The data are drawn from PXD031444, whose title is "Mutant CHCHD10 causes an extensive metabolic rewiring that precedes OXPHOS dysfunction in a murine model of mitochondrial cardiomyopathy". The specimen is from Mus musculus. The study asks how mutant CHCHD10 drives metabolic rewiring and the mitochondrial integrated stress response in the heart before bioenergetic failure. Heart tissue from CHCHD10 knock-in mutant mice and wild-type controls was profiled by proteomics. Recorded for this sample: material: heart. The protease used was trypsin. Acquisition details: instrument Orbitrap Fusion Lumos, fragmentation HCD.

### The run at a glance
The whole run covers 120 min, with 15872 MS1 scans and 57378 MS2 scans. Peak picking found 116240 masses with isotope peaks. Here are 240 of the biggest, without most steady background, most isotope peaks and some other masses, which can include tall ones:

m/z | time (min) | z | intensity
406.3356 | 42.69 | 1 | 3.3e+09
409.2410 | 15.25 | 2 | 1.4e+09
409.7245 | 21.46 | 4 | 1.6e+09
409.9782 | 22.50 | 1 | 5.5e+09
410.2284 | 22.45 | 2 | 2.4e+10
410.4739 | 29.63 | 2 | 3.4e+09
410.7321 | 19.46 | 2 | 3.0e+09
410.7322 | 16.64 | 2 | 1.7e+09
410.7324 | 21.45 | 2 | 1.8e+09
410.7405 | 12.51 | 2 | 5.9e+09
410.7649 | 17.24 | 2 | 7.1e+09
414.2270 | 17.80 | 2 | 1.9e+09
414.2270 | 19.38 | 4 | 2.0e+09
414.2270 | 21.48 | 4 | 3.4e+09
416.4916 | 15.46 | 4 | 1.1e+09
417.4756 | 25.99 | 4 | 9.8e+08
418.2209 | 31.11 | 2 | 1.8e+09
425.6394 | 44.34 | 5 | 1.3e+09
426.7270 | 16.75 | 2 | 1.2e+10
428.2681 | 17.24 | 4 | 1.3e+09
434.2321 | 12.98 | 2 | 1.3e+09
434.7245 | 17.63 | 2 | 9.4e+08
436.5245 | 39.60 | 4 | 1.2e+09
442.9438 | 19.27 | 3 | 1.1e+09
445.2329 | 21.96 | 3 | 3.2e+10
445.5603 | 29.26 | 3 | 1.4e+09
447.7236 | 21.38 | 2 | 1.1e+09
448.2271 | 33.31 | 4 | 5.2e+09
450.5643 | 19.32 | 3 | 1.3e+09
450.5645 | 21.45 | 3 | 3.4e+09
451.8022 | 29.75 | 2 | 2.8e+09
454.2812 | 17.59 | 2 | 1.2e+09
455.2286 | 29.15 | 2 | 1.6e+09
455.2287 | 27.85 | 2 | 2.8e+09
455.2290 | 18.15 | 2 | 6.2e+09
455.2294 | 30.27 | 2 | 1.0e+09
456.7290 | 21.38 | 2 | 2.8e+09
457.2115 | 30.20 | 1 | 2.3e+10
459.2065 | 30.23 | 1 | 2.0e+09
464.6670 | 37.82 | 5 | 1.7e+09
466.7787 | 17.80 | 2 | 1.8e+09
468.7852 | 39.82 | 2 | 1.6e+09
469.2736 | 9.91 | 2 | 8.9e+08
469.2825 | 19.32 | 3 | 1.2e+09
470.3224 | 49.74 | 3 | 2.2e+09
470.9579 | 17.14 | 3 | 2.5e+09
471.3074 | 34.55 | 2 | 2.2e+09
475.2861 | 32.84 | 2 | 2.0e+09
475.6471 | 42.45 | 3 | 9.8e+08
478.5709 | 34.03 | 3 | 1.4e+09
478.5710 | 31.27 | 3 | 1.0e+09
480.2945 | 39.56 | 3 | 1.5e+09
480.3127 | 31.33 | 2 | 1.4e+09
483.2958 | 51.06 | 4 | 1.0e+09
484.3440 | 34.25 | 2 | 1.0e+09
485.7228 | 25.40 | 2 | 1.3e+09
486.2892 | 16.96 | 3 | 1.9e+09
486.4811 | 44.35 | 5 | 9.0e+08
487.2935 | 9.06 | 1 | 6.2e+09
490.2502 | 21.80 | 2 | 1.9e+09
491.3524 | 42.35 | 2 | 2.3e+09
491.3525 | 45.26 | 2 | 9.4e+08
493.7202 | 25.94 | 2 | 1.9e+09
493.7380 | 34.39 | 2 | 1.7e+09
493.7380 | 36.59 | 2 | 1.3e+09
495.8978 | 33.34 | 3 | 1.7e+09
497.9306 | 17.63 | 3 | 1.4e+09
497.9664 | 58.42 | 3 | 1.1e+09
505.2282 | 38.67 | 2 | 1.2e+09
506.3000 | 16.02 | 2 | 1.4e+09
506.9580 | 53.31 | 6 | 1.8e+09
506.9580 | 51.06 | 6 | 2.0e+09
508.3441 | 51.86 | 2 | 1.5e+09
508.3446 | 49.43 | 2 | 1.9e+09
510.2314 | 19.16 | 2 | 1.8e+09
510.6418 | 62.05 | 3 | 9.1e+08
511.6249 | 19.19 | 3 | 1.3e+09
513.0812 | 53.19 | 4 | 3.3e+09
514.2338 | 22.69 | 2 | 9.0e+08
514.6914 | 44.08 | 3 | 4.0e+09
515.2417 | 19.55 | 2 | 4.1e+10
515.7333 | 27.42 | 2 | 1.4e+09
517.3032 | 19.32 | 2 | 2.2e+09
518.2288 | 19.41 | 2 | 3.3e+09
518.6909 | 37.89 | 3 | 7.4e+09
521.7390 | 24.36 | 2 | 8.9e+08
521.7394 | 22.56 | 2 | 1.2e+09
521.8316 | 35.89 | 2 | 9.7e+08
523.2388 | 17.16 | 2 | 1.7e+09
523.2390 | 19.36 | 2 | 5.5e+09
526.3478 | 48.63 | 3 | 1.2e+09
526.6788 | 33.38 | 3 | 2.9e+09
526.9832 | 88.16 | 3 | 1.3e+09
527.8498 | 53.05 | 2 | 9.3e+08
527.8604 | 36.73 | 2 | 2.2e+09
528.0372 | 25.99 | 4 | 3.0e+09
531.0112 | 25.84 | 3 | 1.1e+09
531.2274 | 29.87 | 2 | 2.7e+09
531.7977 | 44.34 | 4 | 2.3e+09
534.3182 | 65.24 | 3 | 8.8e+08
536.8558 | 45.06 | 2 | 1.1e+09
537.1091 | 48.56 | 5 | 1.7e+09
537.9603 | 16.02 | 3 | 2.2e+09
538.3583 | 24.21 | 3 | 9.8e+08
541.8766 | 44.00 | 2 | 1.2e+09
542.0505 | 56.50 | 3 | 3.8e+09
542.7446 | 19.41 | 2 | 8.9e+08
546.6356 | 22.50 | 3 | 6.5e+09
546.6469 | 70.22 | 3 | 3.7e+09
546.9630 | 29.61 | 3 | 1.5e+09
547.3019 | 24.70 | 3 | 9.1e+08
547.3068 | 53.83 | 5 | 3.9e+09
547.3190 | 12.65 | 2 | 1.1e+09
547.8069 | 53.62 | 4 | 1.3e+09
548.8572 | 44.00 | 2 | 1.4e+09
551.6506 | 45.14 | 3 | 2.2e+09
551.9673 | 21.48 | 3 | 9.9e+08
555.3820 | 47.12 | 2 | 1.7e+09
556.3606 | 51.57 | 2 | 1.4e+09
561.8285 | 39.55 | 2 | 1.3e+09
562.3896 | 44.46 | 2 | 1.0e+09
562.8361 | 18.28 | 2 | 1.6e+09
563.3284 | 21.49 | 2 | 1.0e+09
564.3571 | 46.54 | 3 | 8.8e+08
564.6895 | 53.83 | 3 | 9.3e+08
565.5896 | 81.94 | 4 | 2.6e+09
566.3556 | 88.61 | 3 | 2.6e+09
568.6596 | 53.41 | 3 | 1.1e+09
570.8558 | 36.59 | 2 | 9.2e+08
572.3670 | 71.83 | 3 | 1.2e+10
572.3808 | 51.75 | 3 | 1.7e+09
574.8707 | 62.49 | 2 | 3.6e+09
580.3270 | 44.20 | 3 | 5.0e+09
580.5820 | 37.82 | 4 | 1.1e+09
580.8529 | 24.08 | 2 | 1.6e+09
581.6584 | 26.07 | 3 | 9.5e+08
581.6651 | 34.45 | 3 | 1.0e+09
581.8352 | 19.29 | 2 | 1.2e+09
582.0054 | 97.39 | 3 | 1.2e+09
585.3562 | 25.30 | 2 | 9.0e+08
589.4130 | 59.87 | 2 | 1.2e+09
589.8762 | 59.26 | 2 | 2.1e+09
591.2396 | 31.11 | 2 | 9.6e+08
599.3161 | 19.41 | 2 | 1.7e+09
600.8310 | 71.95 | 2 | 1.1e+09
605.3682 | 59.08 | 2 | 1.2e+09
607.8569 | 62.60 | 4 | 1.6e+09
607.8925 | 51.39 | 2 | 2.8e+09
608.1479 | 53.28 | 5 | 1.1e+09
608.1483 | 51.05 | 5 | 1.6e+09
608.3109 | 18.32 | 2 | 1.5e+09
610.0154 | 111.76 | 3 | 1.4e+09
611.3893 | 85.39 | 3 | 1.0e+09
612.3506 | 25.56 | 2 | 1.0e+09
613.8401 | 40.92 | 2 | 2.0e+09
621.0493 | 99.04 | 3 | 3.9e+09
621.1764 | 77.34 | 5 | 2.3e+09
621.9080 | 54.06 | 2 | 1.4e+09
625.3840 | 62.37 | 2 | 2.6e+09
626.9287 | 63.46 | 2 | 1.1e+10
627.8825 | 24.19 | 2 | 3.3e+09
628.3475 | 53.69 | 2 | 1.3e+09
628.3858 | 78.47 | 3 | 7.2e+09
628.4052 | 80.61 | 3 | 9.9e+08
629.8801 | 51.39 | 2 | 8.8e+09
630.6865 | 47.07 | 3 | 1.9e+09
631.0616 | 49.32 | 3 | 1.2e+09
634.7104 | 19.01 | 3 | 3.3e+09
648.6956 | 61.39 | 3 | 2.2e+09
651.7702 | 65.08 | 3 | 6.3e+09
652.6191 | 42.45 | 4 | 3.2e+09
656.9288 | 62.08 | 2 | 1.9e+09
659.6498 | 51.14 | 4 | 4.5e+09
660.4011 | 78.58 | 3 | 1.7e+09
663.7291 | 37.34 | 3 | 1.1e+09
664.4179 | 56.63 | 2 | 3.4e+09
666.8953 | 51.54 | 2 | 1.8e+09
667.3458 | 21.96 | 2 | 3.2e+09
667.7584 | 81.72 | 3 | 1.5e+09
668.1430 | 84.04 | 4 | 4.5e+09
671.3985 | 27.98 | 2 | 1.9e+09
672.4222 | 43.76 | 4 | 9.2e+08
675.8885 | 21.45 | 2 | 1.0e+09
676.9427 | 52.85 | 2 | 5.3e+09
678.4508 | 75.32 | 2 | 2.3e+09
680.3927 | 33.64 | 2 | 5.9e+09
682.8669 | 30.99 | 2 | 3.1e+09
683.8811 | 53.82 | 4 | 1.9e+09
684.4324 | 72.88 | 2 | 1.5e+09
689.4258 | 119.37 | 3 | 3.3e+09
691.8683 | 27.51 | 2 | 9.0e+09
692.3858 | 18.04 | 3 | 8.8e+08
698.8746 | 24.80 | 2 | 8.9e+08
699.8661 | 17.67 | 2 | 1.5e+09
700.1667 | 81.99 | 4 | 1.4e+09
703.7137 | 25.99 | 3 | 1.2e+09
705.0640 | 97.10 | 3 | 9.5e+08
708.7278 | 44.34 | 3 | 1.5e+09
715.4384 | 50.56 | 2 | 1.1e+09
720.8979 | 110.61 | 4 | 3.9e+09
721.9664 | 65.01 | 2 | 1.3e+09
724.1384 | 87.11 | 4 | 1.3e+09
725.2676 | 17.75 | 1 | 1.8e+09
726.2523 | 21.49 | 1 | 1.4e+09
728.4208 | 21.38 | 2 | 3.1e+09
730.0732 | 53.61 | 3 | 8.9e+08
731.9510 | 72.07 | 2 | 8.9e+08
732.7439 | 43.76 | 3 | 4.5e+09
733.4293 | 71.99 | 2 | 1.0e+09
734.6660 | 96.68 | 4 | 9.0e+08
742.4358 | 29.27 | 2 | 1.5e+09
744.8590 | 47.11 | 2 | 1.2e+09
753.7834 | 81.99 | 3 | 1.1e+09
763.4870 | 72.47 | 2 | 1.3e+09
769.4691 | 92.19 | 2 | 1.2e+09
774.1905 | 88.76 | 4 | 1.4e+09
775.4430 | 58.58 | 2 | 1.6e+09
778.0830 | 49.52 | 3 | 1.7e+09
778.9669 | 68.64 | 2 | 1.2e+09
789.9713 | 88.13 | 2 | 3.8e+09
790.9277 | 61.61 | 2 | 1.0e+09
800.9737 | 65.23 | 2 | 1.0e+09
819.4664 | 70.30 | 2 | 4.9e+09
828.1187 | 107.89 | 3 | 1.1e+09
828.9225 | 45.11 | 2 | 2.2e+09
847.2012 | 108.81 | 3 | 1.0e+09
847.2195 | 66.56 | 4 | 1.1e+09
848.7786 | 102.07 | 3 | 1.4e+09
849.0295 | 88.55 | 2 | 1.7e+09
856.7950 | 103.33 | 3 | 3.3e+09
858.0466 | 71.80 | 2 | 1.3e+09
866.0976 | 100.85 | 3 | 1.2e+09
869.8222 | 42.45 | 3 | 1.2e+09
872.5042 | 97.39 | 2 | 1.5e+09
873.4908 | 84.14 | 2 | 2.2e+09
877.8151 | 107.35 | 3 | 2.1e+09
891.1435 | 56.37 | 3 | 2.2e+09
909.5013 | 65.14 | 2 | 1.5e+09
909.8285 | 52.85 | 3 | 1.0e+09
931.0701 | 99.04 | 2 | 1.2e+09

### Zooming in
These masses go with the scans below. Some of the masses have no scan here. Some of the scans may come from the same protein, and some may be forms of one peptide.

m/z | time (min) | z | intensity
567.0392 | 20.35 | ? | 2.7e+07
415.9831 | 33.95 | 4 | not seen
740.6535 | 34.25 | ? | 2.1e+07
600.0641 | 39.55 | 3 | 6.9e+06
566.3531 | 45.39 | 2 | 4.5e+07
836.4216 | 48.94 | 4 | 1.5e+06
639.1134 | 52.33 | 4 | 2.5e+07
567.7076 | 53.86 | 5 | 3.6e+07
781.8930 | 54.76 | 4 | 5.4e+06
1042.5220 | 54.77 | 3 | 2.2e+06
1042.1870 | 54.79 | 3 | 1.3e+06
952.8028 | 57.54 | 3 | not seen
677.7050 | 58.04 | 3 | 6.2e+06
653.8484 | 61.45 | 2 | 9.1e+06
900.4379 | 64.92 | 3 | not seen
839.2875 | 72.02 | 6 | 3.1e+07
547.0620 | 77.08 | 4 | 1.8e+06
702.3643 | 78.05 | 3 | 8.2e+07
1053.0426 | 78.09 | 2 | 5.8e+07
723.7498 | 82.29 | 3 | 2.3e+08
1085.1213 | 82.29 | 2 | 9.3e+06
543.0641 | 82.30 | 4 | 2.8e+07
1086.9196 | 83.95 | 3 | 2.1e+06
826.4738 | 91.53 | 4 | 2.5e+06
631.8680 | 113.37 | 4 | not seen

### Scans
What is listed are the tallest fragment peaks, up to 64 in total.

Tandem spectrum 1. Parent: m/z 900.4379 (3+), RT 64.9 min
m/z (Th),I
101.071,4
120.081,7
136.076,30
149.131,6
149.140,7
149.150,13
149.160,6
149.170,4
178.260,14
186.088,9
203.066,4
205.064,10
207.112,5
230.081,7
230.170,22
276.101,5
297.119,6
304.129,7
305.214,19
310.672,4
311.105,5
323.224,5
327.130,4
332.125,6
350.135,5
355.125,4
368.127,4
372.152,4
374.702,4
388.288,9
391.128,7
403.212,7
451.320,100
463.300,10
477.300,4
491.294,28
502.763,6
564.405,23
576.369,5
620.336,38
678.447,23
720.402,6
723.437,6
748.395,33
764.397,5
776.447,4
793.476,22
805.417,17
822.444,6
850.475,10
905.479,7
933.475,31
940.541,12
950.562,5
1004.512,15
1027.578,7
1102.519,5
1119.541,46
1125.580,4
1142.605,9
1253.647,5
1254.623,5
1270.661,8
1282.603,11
Proposed peptides: {"(+304.21)-WEQGQADYM(+15.99)GADSFDNIK(+304.21)": "high, 99%"}
Assignments: 101.071: imm Q | 120.081: imm F | 136.076: imm Y | 186.088: int QG | 203.066: int DS | 205.064: int M(+15.99)G | 276.101: int M(+15.99)GA | 305.214: cleaved tag | 311.105: int YM(+15.99) | 350.135: int ADY | 368.127: int YM(+15.99)G | 372.152: int GQAD | 391.128: int M(+15.99)GAD | 451.320: y_1 | 463.300: a_1 | 491.294: b_1 | 564.405: y_2 | 620.336: b_2 | 678.447: y_3 | 720.402: a_3 | 748.395: b_3 | 776.447: y_4-NH3 | 793.476: y_4 | 805.417: b_4 | 905.479: a_5 | 933.475: b_5 | 940.541: y_5 | 1004.512: b_6 | 1027.578: y_6 | 1102.519: b_7-NH3 | 1119.541: b_7 | 1125.580: y_7-NH3 | 1142.605: y_7 | 1270.661: y_9 | 1282.603: b_8

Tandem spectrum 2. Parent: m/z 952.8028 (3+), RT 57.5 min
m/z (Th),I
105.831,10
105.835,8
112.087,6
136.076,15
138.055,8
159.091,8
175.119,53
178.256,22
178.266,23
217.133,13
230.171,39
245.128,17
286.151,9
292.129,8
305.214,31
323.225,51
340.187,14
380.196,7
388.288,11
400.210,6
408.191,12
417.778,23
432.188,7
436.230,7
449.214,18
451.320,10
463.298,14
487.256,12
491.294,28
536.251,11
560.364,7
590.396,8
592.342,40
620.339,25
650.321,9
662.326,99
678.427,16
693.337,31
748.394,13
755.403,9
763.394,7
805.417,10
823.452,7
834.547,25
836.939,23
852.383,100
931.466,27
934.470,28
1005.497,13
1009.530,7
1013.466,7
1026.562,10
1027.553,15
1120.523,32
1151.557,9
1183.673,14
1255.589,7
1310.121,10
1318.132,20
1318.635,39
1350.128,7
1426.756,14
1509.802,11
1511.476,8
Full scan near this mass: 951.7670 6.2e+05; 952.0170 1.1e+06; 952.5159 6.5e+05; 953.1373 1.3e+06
Against scan 1, this peptide measures about 157.09 Da heavier. Shared peaks include scan 1's b_1, b_2, b_3 and b_4.
Proposed peptides: {"(+304.21)-WEQGQ(+0.98)ADYM(+15.99)GADSFDNIK(+304.21)R": "high, 98%"}
Assignments: 112.087: imm R-NH3 | 136.076: imm Y | 159.091: imm W | 175.119: y_1 | 305.214: cleaved tag | 417.778: y_4++ | 463.298: a_1 | 491.294: b_1 | 590.396: y_2-NH3 | 592.342: y_7++ | 620.339: b_2 | 748.394: b_3 | 805.417: b_4 | 834.547: y_4 | 931.466: parent-CH4SO+++ | 1005.497: b_6 | 1120.523: b_7 | 1183.673: y_7 | 1426.756: y_10 | 1509.802: y_11-CH4SO

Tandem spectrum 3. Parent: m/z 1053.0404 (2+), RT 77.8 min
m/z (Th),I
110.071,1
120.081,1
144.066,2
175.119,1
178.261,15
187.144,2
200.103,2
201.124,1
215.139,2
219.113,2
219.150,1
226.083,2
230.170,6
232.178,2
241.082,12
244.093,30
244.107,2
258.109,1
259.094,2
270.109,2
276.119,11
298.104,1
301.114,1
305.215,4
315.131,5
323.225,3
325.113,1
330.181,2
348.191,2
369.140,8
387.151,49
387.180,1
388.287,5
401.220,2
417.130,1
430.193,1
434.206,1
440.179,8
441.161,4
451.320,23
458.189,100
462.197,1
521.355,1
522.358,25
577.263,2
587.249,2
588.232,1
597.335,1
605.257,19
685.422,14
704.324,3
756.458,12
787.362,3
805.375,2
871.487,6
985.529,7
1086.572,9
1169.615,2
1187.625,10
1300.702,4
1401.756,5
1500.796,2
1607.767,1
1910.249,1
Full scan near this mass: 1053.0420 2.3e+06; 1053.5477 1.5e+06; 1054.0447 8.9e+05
Proposed peptides: {"(+42.01)-TDQAFVTLTTNDAYAK(+304.21)": "high, 99%"}
Assignments: 120.081: imm F | 144.066: b_1 | 187.144: int TL-CO | 200.103: int QA | 201.124: int VT | 215.139: int TL | 219.113: int AF | 241.082: b_2-H2O | 244.093: int DQ | 259.094: b_2 | 301.114: int NDA | 305.215: cleaved tag | 315.131: int DQA | 330.181: int FVT-H2O | 348.191: int FVT | 369.140: b_3-H2O | 387.151: b_3 | 430.193: a_4 | 440.179: b_4-H2O | 441.161: b_4-NH3 | 451.320: y_1 | 458.189: b_4 | 462.197: int DQAF | 522.358: y_2 | 577.263: a_5 | 587.249: b_5-H2O | 588.232: b_5-NH3 | 605.257: b_5 | 685.422: y_3 | 704.324: b_6 | 756.458: y_4 | 787.362: b_7-H2O | 805.375: b_7 | 871.487: y_5 | 985.529: y_6 | 1086.572: y_7 | 1169.615: y_8-H2O | 1187.625: y_8 | 1300.702: y_9 | 1401.756: y_10

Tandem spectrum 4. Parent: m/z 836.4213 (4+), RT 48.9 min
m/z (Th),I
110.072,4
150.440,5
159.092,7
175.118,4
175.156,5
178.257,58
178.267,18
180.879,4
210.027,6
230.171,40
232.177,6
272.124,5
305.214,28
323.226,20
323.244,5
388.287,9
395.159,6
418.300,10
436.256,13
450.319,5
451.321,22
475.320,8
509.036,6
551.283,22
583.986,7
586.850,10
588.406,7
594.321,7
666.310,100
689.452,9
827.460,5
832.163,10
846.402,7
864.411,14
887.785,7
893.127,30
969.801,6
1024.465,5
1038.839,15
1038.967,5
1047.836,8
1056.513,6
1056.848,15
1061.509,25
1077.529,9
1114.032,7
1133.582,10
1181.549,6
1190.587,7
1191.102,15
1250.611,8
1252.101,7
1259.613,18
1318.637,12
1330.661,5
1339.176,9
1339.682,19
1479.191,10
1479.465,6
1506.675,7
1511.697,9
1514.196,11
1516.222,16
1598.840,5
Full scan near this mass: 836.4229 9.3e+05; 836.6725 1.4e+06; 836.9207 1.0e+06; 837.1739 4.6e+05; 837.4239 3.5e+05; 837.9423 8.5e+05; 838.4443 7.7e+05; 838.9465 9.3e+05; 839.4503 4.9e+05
Proposed peptides: {"(+304.21)-MDDPTVNWSNERYEEC(+57.02)K(+304.21)EK(+304.21)": "high, 99%"}
Assignments: 159.092: imm W | 305.214: cleaved tag | 436.256: b_1 | 451.321: y_1 | 551.283: b_2 | 583.986: y_8+++ | 586.850: y_4++ | 666.310: b_3 | 832.163: parent-NH3++++ | 846.402: b_5-H2O | 864.411: b_5 | 893.127: y_16+++ | 969.801: y_18+++ | 1077.529: b_7 | 1133.582: y_12++ | 1190.587: y_13++ | 1330.661: y_16-NH3++ | 1339.176: y_16++ | 1339.682: y_16++ isotope

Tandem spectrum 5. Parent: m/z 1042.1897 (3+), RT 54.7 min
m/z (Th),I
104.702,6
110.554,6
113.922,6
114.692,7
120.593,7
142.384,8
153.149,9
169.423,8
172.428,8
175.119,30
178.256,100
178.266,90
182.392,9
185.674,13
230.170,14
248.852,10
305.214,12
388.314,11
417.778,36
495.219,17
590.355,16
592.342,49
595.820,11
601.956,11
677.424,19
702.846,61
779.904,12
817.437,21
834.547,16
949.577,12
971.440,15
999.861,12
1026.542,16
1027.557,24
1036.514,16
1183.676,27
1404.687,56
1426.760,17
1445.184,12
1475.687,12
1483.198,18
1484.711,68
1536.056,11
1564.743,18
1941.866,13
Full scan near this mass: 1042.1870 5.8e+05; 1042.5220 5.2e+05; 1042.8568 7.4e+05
Compared with scan 2, the neutral mass is about 268.16 Da heavier. Recurring here: that scan's y_1, y_4, y_4++, y_7, y_7++ and y_10.
Proposed peptides: {"(+304.21)-ERWEQGQADYMGADSFDNIK(+304.21)R": "fairly high, 90%"}
Assignments: 175.119: y_1 | 305.214: cleaved tag | 417.778: y_4++ | 590.355: b_2 | 592.342: y_7++ | 702.846: b_9++ | 834.547: y_4 | 949.577: y_5 | 971.440: b_14++ | 1036.514: parent-NH3+++ | 1183.676: y_7 | 1404.687: b_9 | 1426.760: y_10 | 1941.866: b_14

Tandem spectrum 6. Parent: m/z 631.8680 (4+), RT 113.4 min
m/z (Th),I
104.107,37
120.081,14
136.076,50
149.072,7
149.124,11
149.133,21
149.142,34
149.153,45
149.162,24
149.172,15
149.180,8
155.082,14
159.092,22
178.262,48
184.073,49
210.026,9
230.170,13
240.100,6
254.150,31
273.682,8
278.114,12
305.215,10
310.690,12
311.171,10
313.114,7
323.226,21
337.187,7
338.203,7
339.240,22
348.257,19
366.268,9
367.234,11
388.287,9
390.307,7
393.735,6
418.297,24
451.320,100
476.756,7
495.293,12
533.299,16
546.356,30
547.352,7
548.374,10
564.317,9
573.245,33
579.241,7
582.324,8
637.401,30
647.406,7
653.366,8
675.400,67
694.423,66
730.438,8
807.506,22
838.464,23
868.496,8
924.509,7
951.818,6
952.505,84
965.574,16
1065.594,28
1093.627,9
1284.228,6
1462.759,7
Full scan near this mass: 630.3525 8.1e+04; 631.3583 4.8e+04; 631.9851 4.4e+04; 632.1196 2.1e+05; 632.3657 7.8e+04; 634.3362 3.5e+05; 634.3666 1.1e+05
Proposed peptides: {"(+304.21)-LQEYNIPGVIQSAIGWK(+304.21)": "high, 99%"}
Assignments: 136.076: imm Y | 155.082: int PG | 159.092: imm W | 254.150: int PGV | 278.114: int YN | 305.215: cleaved tag | 310.690: y_2-NH3++ | 367.234: int IPGV | 390.307: a_1 | 418.297: b_1 | 451.320: y_1 | 495.293: int PGVIQ | 546.356: b_2 | 582.324: int PGVIQS | 637.401: y_2 | 647.406: a_3 | 675.400: b_3 | 694.423: y_3 | 730.438: y_11++ | 807.506: y_4 | 838.464: b_4 | 924.509: a_5 | 952.505: b_5 | 965.574: y_6 | 1065.594: b_6 | 1093.627: y_7

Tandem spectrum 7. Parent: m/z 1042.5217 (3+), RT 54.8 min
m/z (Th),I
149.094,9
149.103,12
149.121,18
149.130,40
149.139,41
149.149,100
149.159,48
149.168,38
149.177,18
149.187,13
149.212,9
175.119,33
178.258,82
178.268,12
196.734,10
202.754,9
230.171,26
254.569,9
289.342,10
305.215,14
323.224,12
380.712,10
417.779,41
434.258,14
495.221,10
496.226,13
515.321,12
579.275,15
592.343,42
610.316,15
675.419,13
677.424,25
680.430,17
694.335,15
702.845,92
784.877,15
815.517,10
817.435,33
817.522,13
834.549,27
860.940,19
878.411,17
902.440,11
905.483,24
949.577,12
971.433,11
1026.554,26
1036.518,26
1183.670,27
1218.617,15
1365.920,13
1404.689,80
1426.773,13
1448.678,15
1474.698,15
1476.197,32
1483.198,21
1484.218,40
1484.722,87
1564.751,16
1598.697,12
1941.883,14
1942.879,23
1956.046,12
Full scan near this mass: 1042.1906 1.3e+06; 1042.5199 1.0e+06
Proposed peptides: {"(+304.21)-ERWEQGQADYMGADSFDNIK(+304.21)R isolated at M+1": "high, 99%"}
Assignments: 175.119: y_1 | 305.215: cleaved tag | 417.779: y_4++ | 434.258: b_1 | 592.343: y_7++ | 694.335: b_9-NH3++ | 702.845: b_9++ | 817.522: y_4-NH3 | 834.549: y_4 | 860.940: y_12++ | 878.411: b_12++ | 905.483: b_4 | 949.577: y_5 | 971.433: b_14++ | 1036.518: parent-NH3+++ | 1183.670: y_7 | 1218.617: b_7 | 1404.689: b_9 | 1426.773: y_10 | 1941.883: b_14 | 1942.879: b_14 isotope

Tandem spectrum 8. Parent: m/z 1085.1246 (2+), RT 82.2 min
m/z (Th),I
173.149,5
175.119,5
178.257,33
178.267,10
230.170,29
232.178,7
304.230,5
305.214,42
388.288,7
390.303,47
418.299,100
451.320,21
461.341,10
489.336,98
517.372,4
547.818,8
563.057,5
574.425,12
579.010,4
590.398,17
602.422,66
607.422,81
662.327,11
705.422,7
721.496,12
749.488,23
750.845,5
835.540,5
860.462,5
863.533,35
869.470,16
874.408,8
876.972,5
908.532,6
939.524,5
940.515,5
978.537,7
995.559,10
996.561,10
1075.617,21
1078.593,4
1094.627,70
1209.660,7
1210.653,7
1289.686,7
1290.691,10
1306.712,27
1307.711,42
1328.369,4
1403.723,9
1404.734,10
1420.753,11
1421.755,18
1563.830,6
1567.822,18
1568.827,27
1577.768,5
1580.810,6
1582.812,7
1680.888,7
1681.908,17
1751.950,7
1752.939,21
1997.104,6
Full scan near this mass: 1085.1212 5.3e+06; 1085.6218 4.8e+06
Proposed peptides: {"(+304.21)-LALFNPDVSWDRK(+304.21)": "high, 99%"}
Assignments: 305.214: cleaved tag | 390.303: a_1 | 418.299: b_1 | 451.320: y_1 | 461.341: a_2 | 489.336: b_2 | 547.818: y_6++ | 574.425: a_3 | 590.398: y_2-NH3 | 602.422: b_3 | 607.422: y_2 | 705.422: y_3-NH3 | 721.496: a_4 | 749.488: b_4 | 835.540: a_5 | 863.533: b_5 | 908.532: y_4 | 978.537: y_5-NH3 | 995.559: y_5 | 996.561: y_5 isotope | 1075.617: b_7 | 1094.627: y_6 | 1209.660: y_7 | 1210.653: y_7 isotope | 1289.686: y_8-NH3 | 1290.691: y_8-NH3 isotope | 1306.712: y_8 | 1307.711: y_8 isotope | 1403.723: y_9-NH3 | 1404.734: y_9-NH3 isotope | 1420.753: y_9 | 1421.755: y_9 isotope | 1567.822: y_10 | 1568.827: y_10 isotope | 1680.888: y_11 | 1751.950: y_12

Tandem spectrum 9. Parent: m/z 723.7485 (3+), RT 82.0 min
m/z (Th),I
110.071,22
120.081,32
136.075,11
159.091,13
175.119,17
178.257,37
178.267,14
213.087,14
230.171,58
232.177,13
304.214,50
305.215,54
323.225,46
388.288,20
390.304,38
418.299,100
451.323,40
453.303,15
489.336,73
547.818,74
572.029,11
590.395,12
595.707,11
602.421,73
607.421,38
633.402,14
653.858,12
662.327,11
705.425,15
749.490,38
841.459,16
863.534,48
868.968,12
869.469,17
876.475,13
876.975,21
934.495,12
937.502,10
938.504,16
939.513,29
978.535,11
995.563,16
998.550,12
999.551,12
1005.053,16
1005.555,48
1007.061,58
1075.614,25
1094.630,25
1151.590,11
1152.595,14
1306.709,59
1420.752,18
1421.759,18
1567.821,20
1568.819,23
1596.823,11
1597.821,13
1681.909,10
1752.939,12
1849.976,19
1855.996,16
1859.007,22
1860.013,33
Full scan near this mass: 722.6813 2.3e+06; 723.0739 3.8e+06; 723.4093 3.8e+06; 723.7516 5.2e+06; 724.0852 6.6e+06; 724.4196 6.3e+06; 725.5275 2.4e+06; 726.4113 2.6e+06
Same neutral mass as scan 8, in a different charge state and at about the same time. Shared peaks include scan 8's y_1, y_2, y_5, y_6, y_6++, y_8, y_9 and y_10.
Proposed peptides: {"(+304.21)-LALFNPDVSWDRK(+304.21)": "high, 99%"}
Assignments: 120.081: imm F | 159.091: imm W | 213.087: int PD | 304.214: y_2++ | 305.215: cleaved tag | 390.304: a_1 | 418.299: b_1 | 451.323: y_1 | 489.336: b_2 | 547.818: y_6++ | 590.395: y_2-NH3 | 602.421: b_3 | 607.421: y_2 | 653.858: y_8++ | 705.425: y_3-NH3 | 749.490: b_4 | 863.534: b_5 | 876.475: y_12++ | 876.975: y_12++ isotope | 978.535: y_5-NH3 | 995.563: y_5 | 1075.614: b_7 | 1094.630: y_6 | 1306.709: y_8 | 1420.752: y_9 | 1421.759: y_9 isotope | 1567.821: y_10 | 1568.819: y_10 isotope

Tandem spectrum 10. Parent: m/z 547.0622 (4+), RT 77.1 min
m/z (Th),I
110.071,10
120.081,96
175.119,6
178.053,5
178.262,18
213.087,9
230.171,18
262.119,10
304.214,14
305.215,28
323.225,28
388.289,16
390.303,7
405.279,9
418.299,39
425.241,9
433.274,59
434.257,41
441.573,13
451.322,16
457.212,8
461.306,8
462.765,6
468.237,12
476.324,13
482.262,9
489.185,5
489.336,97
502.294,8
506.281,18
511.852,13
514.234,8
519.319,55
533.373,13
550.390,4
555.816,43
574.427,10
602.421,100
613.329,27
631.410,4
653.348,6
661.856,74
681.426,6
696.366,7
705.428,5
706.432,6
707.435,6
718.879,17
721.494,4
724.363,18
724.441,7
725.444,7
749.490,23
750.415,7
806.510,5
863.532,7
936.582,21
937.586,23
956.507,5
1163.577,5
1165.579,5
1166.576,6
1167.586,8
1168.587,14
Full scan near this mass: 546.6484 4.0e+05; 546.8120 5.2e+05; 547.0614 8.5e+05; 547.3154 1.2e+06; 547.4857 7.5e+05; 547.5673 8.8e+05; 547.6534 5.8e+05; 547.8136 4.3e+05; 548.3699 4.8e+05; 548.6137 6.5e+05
Relative to scan 8, the neutral mass is about 15.99 Da heavier. The peaks in common include scan 8's b_1, b_2, b_3, b_4, b_5 and y_1. Moved by the same mass, divided by the ion's charge: that scan's y_6++ to 555.816.
Proposed peptides: {"(+304.21)-LALFNPDVSW(+15.99)DRK(+304.21)": "medium, 75%"}
Assignments: 120.081: imm F | 213.087: int PD | 262.119: int FN | 304.214: y_2++ | 305.215: cleaved tag | 390.303: a_1 | 418.299: b_1 | 441.573: y_8+++ | 451.322: y_1 | 462.765: y_4++ | 489.336: b_2 | 506.281: y_5++ | 555.816: y_6++ | 574.427: a_3 | 602.421: b_3 | 613.329: y_7++ | 653.348: y_8-NH3++ | 661.856: y_8++ | 705.428: y_3-NH3 | 718.879: y_9++ | 721.494: a_4 | 749.490: b_4 | 863.532: b_5

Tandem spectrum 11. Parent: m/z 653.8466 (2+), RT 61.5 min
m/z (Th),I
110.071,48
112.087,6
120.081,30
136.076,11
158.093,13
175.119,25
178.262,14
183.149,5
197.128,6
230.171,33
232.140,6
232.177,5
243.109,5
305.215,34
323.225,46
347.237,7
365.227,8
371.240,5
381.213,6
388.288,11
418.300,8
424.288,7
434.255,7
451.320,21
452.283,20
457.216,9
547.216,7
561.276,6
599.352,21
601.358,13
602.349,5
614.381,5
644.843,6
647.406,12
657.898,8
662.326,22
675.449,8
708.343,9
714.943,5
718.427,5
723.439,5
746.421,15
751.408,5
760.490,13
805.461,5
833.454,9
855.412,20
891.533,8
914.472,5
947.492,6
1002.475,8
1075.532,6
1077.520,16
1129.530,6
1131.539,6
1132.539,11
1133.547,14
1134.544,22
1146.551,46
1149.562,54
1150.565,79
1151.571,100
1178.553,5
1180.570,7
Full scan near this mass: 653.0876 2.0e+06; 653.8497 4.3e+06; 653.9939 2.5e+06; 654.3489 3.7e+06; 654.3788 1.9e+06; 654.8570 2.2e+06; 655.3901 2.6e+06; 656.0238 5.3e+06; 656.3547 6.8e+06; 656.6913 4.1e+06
Proposed peptides: {"(+304.21)-FFFSNQGR": "high, 99%"}
Assignments: 112.087: imm R-NH3 | 120.081: imm F | 158.093: y_1-NH3 | 175.119: y_1 | 232.140: y_2 | 305.215: cleaved tag | 424.288: a_1 | 452.283: b_1 | 457.216: y_4-NH3 | 561.276: y_5 | 599.352: b_2 | 644.843: parent-H2O++ | 708.343: y_6 | 718.427: a_3 | 746.421: b_3 | 805.461: a_4 | 833.454: b_4 | 855.412: y_7 | 947.492: b_5

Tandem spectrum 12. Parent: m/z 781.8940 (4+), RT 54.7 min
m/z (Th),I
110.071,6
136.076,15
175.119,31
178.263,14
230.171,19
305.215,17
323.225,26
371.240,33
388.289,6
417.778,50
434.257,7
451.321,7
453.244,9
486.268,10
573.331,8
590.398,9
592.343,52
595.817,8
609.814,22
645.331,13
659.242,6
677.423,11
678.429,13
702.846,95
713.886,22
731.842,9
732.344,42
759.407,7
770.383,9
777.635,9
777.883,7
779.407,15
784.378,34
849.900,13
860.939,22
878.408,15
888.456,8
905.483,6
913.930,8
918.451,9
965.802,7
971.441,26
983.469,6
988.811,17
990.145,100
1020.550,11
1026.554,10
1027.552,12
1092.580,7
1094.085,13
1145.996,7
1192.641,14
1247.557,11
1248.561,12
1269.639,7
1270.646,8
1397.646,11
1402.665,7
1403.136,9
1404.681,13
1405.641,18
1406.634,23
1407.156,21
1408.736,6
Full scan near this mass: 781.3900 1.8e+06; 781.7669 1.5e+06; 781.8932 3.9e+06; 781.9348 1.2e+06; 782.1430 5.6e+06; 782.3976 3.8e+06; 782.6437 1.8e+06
The same neutral mass as scan 5, in a different charge state and at about the same time. Recurring here: that scan's b_9, b_9++, b_14++, y_1, y_4++ and y_7++.
Proposed peptides: {"(+304.21)-ERWEQGQADYMGADSFDNIK(+304.21)R": "high, 99%"}
Assignments: 136.076: imm Y | 175.119: y_1 | 305.215: cleaved tag | 417.778: y_4++ | 434.257: b_1 | 453.244: b_4++ | 573.331: b_2-NH3 | 590.398: y_2-NH3 | 592.343: y_7++ | 609.814: b_7++ | 645.331: b_8++ | 702.846: b_9++ | 713.886: y_10++ | 759.407: b_3-NH3 | 777.635: parent-NH3++++ | 777.883: parent-NH3++++ isotope | 779.407: y_11++ | 784.378: b_10++ | 849.900: b_11++ | 860.939: y_12++ | 878.408: b_12++ | 888.456: b_4-NH3 | 905.483: b_4 | 913.930: b_13++ | 918.451: y_13++ | 971.441: b_14++ | 1145.996: b_17++ | 1404.681: b_9

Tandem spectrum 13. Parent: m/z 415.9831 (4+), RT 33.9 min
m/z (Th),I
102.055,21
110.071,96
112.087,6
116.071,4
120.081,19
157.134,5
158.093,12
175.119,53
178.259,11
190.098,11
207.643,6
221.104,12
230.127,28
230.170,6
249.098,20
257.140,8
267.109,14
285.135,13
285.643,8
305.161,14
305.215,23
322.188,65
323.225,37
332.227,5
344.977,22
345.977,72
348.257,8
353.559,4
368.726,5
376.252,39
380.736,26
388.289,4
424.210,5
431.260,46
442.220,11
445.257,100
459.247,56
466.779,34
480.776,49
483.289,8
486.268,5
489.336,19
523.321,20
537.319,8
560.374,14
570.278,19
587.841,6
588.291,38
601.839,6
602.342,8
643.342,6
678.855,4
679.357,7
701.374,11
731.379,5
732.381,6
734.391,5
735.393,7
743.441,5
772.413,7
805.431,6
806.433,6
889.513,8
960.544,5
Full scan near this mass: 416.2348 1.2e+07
Proposed peptides: {"(+304.21)-AIRDEAIEHFR": "high, 99%"}
Assignments: 102.055: imm E | 110.071: imm H | 112.087: imm R-NH3 | 120.081: imm F | 158.093: y_1-NH3 | 175.119: y_1 | 230.127: y_3++ | 249.098: int EH-H2O | 257.140: int HF-CO | 267.109: int EH | 285.135: int HF | 285.643: y_4-H2O++ | 305.161: y_2-NH3 | 305.215: cleaved tag | 322.188: y_2 | 323.225: b_3++ | 348.257: a_1 | 376.252: b_1 | 380.736: b_4++ | 442.220: y_3-NH3 | 445.257: b_5++ | 459.247: y_3 | 480.776: b_6++ | 489.336: b_2 | 537.319: b_7++ | 570.278: y_4-H2O | 588.291: y_4 | 601.839: b_8++ | 602.342: b_8++ isotope | 643.342: y_10++ | 701.374: y_5 | 735.393: b_10-NH3++ | 743.441: b_4-NH3 | 772.413: y_6 | 889.513: b_5 | 960.544: b_6

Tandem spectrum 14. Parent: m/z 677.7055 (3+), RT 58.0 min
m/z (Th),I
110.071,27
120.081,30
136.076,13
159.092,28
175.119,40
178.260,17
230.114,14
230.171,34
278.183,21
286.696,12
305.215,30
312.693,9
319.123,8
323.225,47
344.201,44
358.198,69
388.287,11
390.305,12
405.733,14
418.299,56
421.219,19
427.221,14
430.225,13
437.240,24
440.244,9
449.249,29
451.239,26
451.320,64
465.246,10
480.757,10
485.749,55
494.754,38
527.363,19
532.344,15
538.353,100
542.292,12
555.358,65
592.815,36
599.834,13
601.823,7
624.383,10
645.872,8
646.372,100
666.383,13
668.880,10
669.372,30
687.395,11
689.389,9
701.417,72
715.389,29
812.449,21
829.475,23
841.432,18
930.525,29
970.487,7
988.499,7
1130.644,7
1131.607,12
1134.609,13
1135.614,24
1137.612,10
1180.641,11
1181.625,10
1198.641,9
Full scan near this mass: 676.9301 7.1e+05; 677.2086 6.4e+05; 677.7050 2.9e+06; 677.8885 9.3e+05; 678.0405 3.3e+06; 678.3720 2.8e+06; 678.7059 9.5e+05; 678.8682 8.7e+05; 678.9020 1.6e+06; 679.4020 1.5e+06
Proposed peptides: {"(+304.21)-LHC(+57.02)WSLTQYSK(+304.21)": "high, 99%"}
Assignments: 110.071: imm H | 136.076: imm Y | 159.092: imm W | 230.114: int TQ | 278.183: b_2++ | 305.215: cleaved tag | 358.198: b_3++ | 390.305: a_1 | 418.299: b_1 | 451.239: b_4++ | 451.320: y_1 | 485.749: b_5-H2O++ | 494.754: b_5++ | 527.363: a_2 | 538.353: y_2 | 542.292: b_6-H2O++ | 555.358: b_2 | 592.815: b_7-H2O++ | 601.823: b_7++ | 687.395: a_3 | 701.417: y_3 | 715.389: b_3 | 812.449: y_4-NH3 | 829.475: y_4 | 930.525: y_5 | 970.487: b_5-H2O | 988.499: b_5 | 1130.644: y_7

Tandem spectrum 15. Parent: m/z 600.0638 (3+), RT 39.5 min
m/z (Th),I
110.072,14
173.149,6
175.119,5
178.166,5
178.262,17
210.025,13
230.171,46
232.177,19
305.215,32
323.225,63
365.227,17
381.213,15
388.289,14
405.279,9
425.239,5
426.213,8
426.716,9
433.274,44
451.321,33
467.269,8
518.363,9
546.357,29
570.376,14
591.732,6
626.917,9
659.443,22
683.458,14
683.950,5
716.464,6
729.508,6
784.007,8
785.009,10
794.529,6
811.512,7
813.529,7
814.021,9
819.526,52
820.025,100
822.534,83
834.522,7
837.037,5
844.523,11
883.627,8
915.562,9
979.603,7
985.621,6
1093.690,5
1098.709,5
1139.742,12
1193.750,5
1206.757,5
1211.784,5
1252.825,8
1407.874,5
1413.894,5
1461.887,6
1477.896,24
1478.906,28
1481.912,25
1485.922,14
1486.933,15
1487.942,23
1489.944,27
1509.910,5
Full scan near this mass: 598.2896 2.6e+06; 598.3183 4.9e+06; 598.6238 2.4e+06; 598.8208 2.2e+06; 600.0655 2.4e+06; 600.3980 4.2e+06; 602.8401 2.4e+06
Proposed peptides: {"(+304.21)-QILGQAK(+304.21)K(+304.21)": "high, 99%"}
Assignments: 305.215: cleaved tag | 405.279: a_1 | 433.274: b_1 | 451.321: y_1 | 518.363: a_2 | 546.357: b_2 | 570.376: y_5++ | 626.917: y_6++ | 659.443: b_3 | 683.458: y_7++ | 716.464: b_4 | 844.523: b_5 | 883.627: y_2 | 915.562: b_6 | 1139.742: y_5 | 1252.825: y_6

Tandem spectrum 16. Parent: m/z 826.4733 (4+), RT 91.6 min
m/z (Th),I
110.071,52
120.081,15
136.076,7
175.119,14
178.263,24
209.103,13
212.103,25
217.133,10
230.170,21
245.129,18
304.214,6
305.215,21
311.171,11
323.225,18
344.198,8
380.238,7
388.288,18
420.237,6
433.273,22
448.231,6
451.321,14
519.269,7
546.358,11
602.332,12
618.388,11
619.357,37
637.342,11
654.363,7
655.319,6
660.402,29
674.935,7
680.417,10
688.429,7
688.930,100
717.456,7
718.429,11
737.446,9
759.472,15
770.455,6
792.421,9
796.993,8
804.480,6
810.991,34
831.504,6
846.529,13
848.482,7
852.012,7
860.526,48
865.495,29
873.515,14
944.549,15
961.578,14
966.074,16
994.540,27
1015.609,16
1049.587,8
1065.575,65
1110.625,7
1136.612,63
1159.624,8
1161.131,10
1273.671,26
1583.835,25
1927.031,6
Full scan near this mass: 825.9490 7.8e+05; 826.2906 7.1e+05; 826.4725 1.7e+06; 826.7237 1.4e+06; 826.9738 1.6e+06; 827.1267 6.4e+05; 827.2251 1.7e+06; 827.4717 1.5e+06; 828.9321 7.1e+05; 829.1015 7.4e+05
Proposed peptides: {"(+304.21)-QLNVNAK(+304.21)PFVPNVHAAEFVPSFLR": "high, 99%"}
Assignments: 110.071: imm H | 120.081: imm F | 175.119: y_1 | 209.103: int HA | 212.103: int PN | 217.133: int PF-CO | 245.129: int PF | 305.215: cleaved tag | 311.171: int VPN | 344.198: int PFV | 433.273: b_1 | 448.231: int PNVH | 519.269: int PNVHA | 546.358: b_2 | 602.332: y_5-NH3 | 618.388: int NAK(+304.21) | 619.357: y_5 | 637.342: y_11++ | 654.363: int PFVPNV | 660.402: b_3 | 680.417: b_7-NH3++ | 688.930: b_7++ | 717.456: int VNAK(+304.21) | 718.429: y_6 | 759.472: b_4 | 770.455: b_16+++ | 792.421: y_14++ | 810.991: b_9++ | 852.012: b_10-NH3++ | 860.526: b_10++ | 865.495: y_7 | 873.515: b_5 | 944.549: b_6 | 966.074: b_12++ | 994.540: y_8 | 1015.609: b_13++ | 1065.575: y_9 | 1136.612: y_10 | 1273.671: y_11 | 1583.835: y_14 | 1927.031: y_17

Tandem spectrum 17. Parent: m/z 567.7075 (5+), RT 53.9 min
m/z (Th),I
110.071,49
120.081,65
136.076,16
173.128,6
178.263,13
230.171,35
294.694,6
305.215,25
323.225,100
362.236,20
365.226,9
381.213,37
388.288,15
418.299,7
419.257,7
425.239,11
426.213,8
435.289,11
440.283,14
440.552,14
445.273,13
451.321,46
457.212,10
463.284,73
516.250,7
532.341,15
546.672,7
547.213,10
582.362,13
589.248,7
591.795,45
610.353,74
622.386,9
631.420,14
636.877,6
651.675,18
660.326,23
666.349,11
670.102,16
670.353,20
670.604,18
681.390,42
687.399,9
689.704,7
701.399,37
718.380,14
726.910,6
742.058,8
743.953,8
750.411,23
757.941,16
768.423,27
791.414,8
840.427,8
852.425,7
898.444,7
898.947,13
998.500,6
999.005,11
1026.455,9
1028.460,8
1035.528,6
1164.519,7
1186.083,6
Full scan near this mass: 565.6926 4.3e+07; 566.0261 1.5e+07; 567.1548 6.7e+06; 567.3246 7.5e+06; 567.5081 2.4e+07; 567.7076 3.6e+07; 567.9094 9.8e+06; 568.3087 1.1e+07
Proposed peptides: unknown

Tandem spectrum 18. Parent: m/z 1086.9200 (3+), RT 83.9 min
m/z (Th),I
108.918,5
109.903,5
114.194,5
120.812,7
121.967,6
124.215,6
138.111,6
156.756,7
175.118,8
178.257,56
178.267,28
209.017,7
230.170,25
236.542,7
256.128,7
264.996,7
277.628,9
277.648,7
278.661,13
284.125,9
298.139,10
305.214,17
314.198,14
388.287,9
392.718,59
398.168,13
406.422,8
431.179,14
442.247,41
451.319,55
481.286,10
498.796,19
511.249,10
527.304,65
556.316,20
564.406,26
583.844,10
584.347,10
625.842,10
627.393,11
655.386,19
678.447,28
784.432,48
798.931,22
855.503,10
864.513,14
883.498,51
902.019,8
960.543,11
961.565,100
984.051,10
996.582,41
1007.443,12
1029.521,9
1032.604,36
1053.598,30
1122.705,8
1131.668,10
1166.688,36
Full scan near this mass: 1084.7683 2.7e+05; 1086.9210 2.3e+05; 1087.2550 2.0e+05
Proposed peptides: {"(+304.21)-HNVEVLGILSDDVETDSVAPGENLK(+304.21)": "high, 99%"}
Assignments: 278.661: b_2++ | 284.125: int PGE | 305.214: cleaved tag | 392.718: b_4++ | 398.168: int PGEN | 431.179: int LSDD | 442.247: b_5++ | 451.319: y_1 | 481.286: y_6++ | 498.796: b_6++ | 511.249: int PGENL | 527.304: b_7++ | 556.316: b_2 | 564.406: y_2 | 583.844: b_8++ | 584.347: b_8++ isotope | 627.393: a_3 | 655.386: b_3 | 678.447: y_3 | 784.432: b_4 | 798.931: b_12++ | 855.503: a_5 | 864.513: y_5 | 883.498: b_5 | 961.565: y_6 | 996.582: b_6 | 1032.604: y_7 | 1053.598: b_7 | 1131.668: y_8 | 1166.688: b_8

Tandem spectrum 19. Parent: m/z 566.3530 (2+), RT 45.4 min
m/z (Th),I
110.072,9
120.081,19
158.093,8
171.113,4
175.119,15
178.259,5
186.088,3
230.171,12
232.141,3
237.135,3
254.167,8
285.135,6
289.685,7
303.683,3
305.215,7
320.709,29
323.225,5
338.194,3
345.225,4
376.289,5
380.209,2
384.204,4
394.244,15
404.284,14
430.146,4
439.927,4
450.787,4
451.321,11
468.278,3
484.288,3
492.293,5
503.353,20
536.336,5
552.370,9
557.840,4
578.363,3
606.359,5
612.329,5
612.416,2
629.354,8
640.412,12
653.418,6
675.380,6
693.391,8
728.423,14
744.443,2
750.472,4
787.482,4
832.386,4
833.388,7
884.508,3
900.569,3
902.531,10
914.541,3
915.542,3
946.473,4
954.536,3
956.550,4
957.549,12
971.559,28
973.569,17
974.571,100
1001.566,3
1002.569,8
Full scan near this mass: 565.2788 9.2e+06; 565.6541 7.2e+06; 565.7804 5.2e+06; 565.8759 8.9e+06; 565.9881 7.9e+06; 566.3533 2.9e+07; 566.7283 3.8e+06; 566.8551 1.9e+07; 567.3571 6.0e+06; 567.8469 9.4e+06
Proposed peptides: {"(+304.21)-VVHFLGR": "high, 99%"}
Assignments: 110.072: imm H | 120.081: imm F | 158.093: y_1-NH3 | 175.119: y_1 | 232.141: y_2 | 305.215: cleaved tag | 345.225: y_3 | 376.289: a_1 | 384.204: int VHF | 394.244: b_4++ | 404.284: b_1 | 450.787: b_5++ | 492.293: y_4 | 503.353: b_2 | 557.840: parent-NH3++ | 612.329: y_5-NH3 | 612.416: a_3 | 629.354: y_5 | 640.412: b_3 | 728.423: y_6 | 787.482: b_4 | 900.569: b_5

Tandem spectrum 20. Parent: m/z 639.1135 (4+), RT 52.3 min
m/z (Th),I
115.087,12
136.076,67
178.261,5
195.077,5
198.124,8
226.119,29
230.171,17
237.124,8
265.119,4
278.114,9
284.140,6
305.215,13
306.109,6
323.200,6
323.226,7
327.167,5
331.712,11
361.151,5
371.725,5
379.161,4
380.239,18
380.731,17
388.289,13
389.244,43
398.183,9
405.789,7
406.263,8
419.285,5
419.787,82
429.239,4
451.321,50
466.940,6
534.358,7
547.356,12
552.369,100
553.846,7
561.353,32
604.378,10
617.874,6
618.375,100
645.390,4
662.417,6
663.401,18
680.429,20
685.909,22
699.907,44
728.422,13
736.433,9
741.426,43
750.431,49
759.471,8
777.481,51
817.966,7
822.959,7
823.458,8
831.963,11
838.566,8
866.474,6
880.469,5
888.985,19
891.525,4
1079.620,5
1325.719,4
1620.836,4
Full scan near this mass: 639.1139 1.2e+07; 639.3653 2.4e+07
Proposed peptides: {"(+304.21)-TK(+304.21)PWNYTYNPQTK(+304.21)": "high, 99%"}
Assignments: 136.076: imm Y | 198.124: int PQ-CO | 226.119: int PQ | 237.124: int YT-CO | 265.119: int YT | 278.114: int NY | 284.140: int PW | 305.215: cleaved tag | 327.167: int PQT | 331.712: y_3-H2O++ | 361.151: int NYT-H2O | 379.161: int NYT | 380.239: y_4-H2O++ | 380.731: y_4-NH3++ | 389.244: y_4++ | 398.183: int PWN | 406.263: b_1 | 419.787: b_2++ | 451.321: y_1 | 534.358: y_2-H2O | 552.369: y_2 | 561.353: b_4++ | 618.375: b_5++ | 662.417: y_3-H2O | 663.401: y_3-NH3 | 680.429: y_3 | 699.907: b_6++ | 741.426: b_7-H2O++ | 750.431: b_7++ | 759.471: y_4-H2O | 777.481: y_4 | 822.959: b_8-H2O++ | 823.458: b_8-H2O++ isotope | 831.963: b_8++ | 838.566: b_2 | 880.469: b_9-NH3++ | 888.985: b_9++ | 891.525: y_5

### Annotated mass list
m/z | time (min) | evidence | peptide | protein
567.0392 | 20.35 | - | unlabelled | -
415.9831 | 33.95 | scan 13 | (+304.21)-AIRDEAIEHFR | Ndufaf1
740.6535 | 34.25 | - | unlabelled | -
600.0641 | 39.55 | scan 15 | (+304.21)-QILGQAK(+304.21)K(+304.21) | Ndufa4
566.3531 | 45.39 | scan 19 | (+304.21)-VVHFLGR | Gyg1
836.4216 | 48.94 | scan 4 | (+304.21)-MDDPTVNWSNERYEEC(+57.02)K(+304.21)EK(+304.21) | Gspt1
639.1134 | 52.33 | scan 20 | (+304.21)-TK(+304.21)PWNYTYNPQTK(+304.21) | Gyg1
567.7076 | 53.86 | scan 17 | unlabelled | -
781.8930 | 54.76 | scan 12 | (+304.21)-ERWEQGQADYMGADSFDNIK(+304.21)R | Gyg1
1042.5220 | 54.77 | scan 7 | (+304.21)-ERWEQGQADYMGADSFDNIK(+304.21)R isolated at M+1 | Gyg1
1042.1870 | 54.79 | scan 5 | (+304.21)-ERWEQGQADYMGADSFDNIK(+304.21)R | Gyg1
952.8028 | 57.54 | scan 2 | (+304.21)-WEQGQ(+0.98)ADYM(+15.99)GADSFDNIK(+304.21)R | Gyg1
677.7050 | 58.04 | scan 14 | (+304.21)-LHC(+57.02)WSLTQYSK(+304.21) | Gyg1
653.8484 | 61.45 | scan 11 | (+304.21)-FFFSNQGR | Ndufaf1
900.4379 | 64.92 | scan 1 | (+304.21)-WEQGQADYM(+15.99)GADSFDNIK(+304.21) | Gyg1
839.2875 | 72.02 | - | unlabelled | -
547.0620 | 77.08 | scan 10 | (+304.21)-LALFNPDVSW(+15.99)DRK(+304.21) (uncertain) | Ndufa4, if the peptide is right
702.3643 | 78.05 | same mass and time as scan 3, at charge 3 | (+42.01)-TDQAFVTLTTNDAYAK(+304.21) | Gyg1
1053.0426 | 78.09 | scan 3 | (+42.01)-TDQAFVTLTTNDAYAK(+304.21) | Gyg1
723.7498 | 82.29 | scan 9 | (+304.21)-LALFNPDVSWDRK(+304.21) | Ndufa4
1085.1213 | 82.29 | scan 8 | (+304.21)-LALFNPDVSWDRK(+304.21) | Ndufa4
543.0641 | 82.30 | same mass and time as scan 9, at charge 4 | (+304.21)-LALFNPDVSWDRK(+304.21) | Ndufa4
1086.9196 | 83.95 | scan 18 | (+304.21)-HNVEVLGILSDDVETDSVAPGENLK(+304.21) | Gspt1
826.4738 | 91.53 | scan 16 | (+304.21)-QLNVNAK(+304.21)PFVPNVHAAEFVPSFLR | Gspt1
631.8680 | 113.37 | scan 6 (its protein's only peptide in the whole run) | (+304.21)-LQEYNIPGVIQSAIGWK(+304.21) | Cds2 (rests on one peptide)

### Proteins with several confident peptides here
- Scans 1, 2, 3, 5, 7, 12, 14, 19 and 20: 7 peptides of Glycogenin-1 (Gyg1, Q9R062). These scans cover residues 2-17, 87-97, 210-229 and 306-326 of its 333 residues.
- Scans 4, 16 and 18: 3 peptides of Eukaryotic peptide chain release factor GTP-binding subunit ERF3A (Gspt1, Q8R050). These scans cover residues 68-91, 359-377 and 476-500 of its 636 residues.
- Scans 8, 9 and 15: 2 peptides of Cytochrome c oxidase subunit NDUFA4 (Ndufa4, Q62425). These scans cover residues 4-11 and 36-48 of its 82 residues. Scan 10 may belong here too.
- Scans 11 and 13: 2 peptides of Complex I intermediate-associated protein 30, mitochondrial (Ndufaf1, Q9CWX2). These scans cover residues 86-96 and 260-267 of its 328 residues.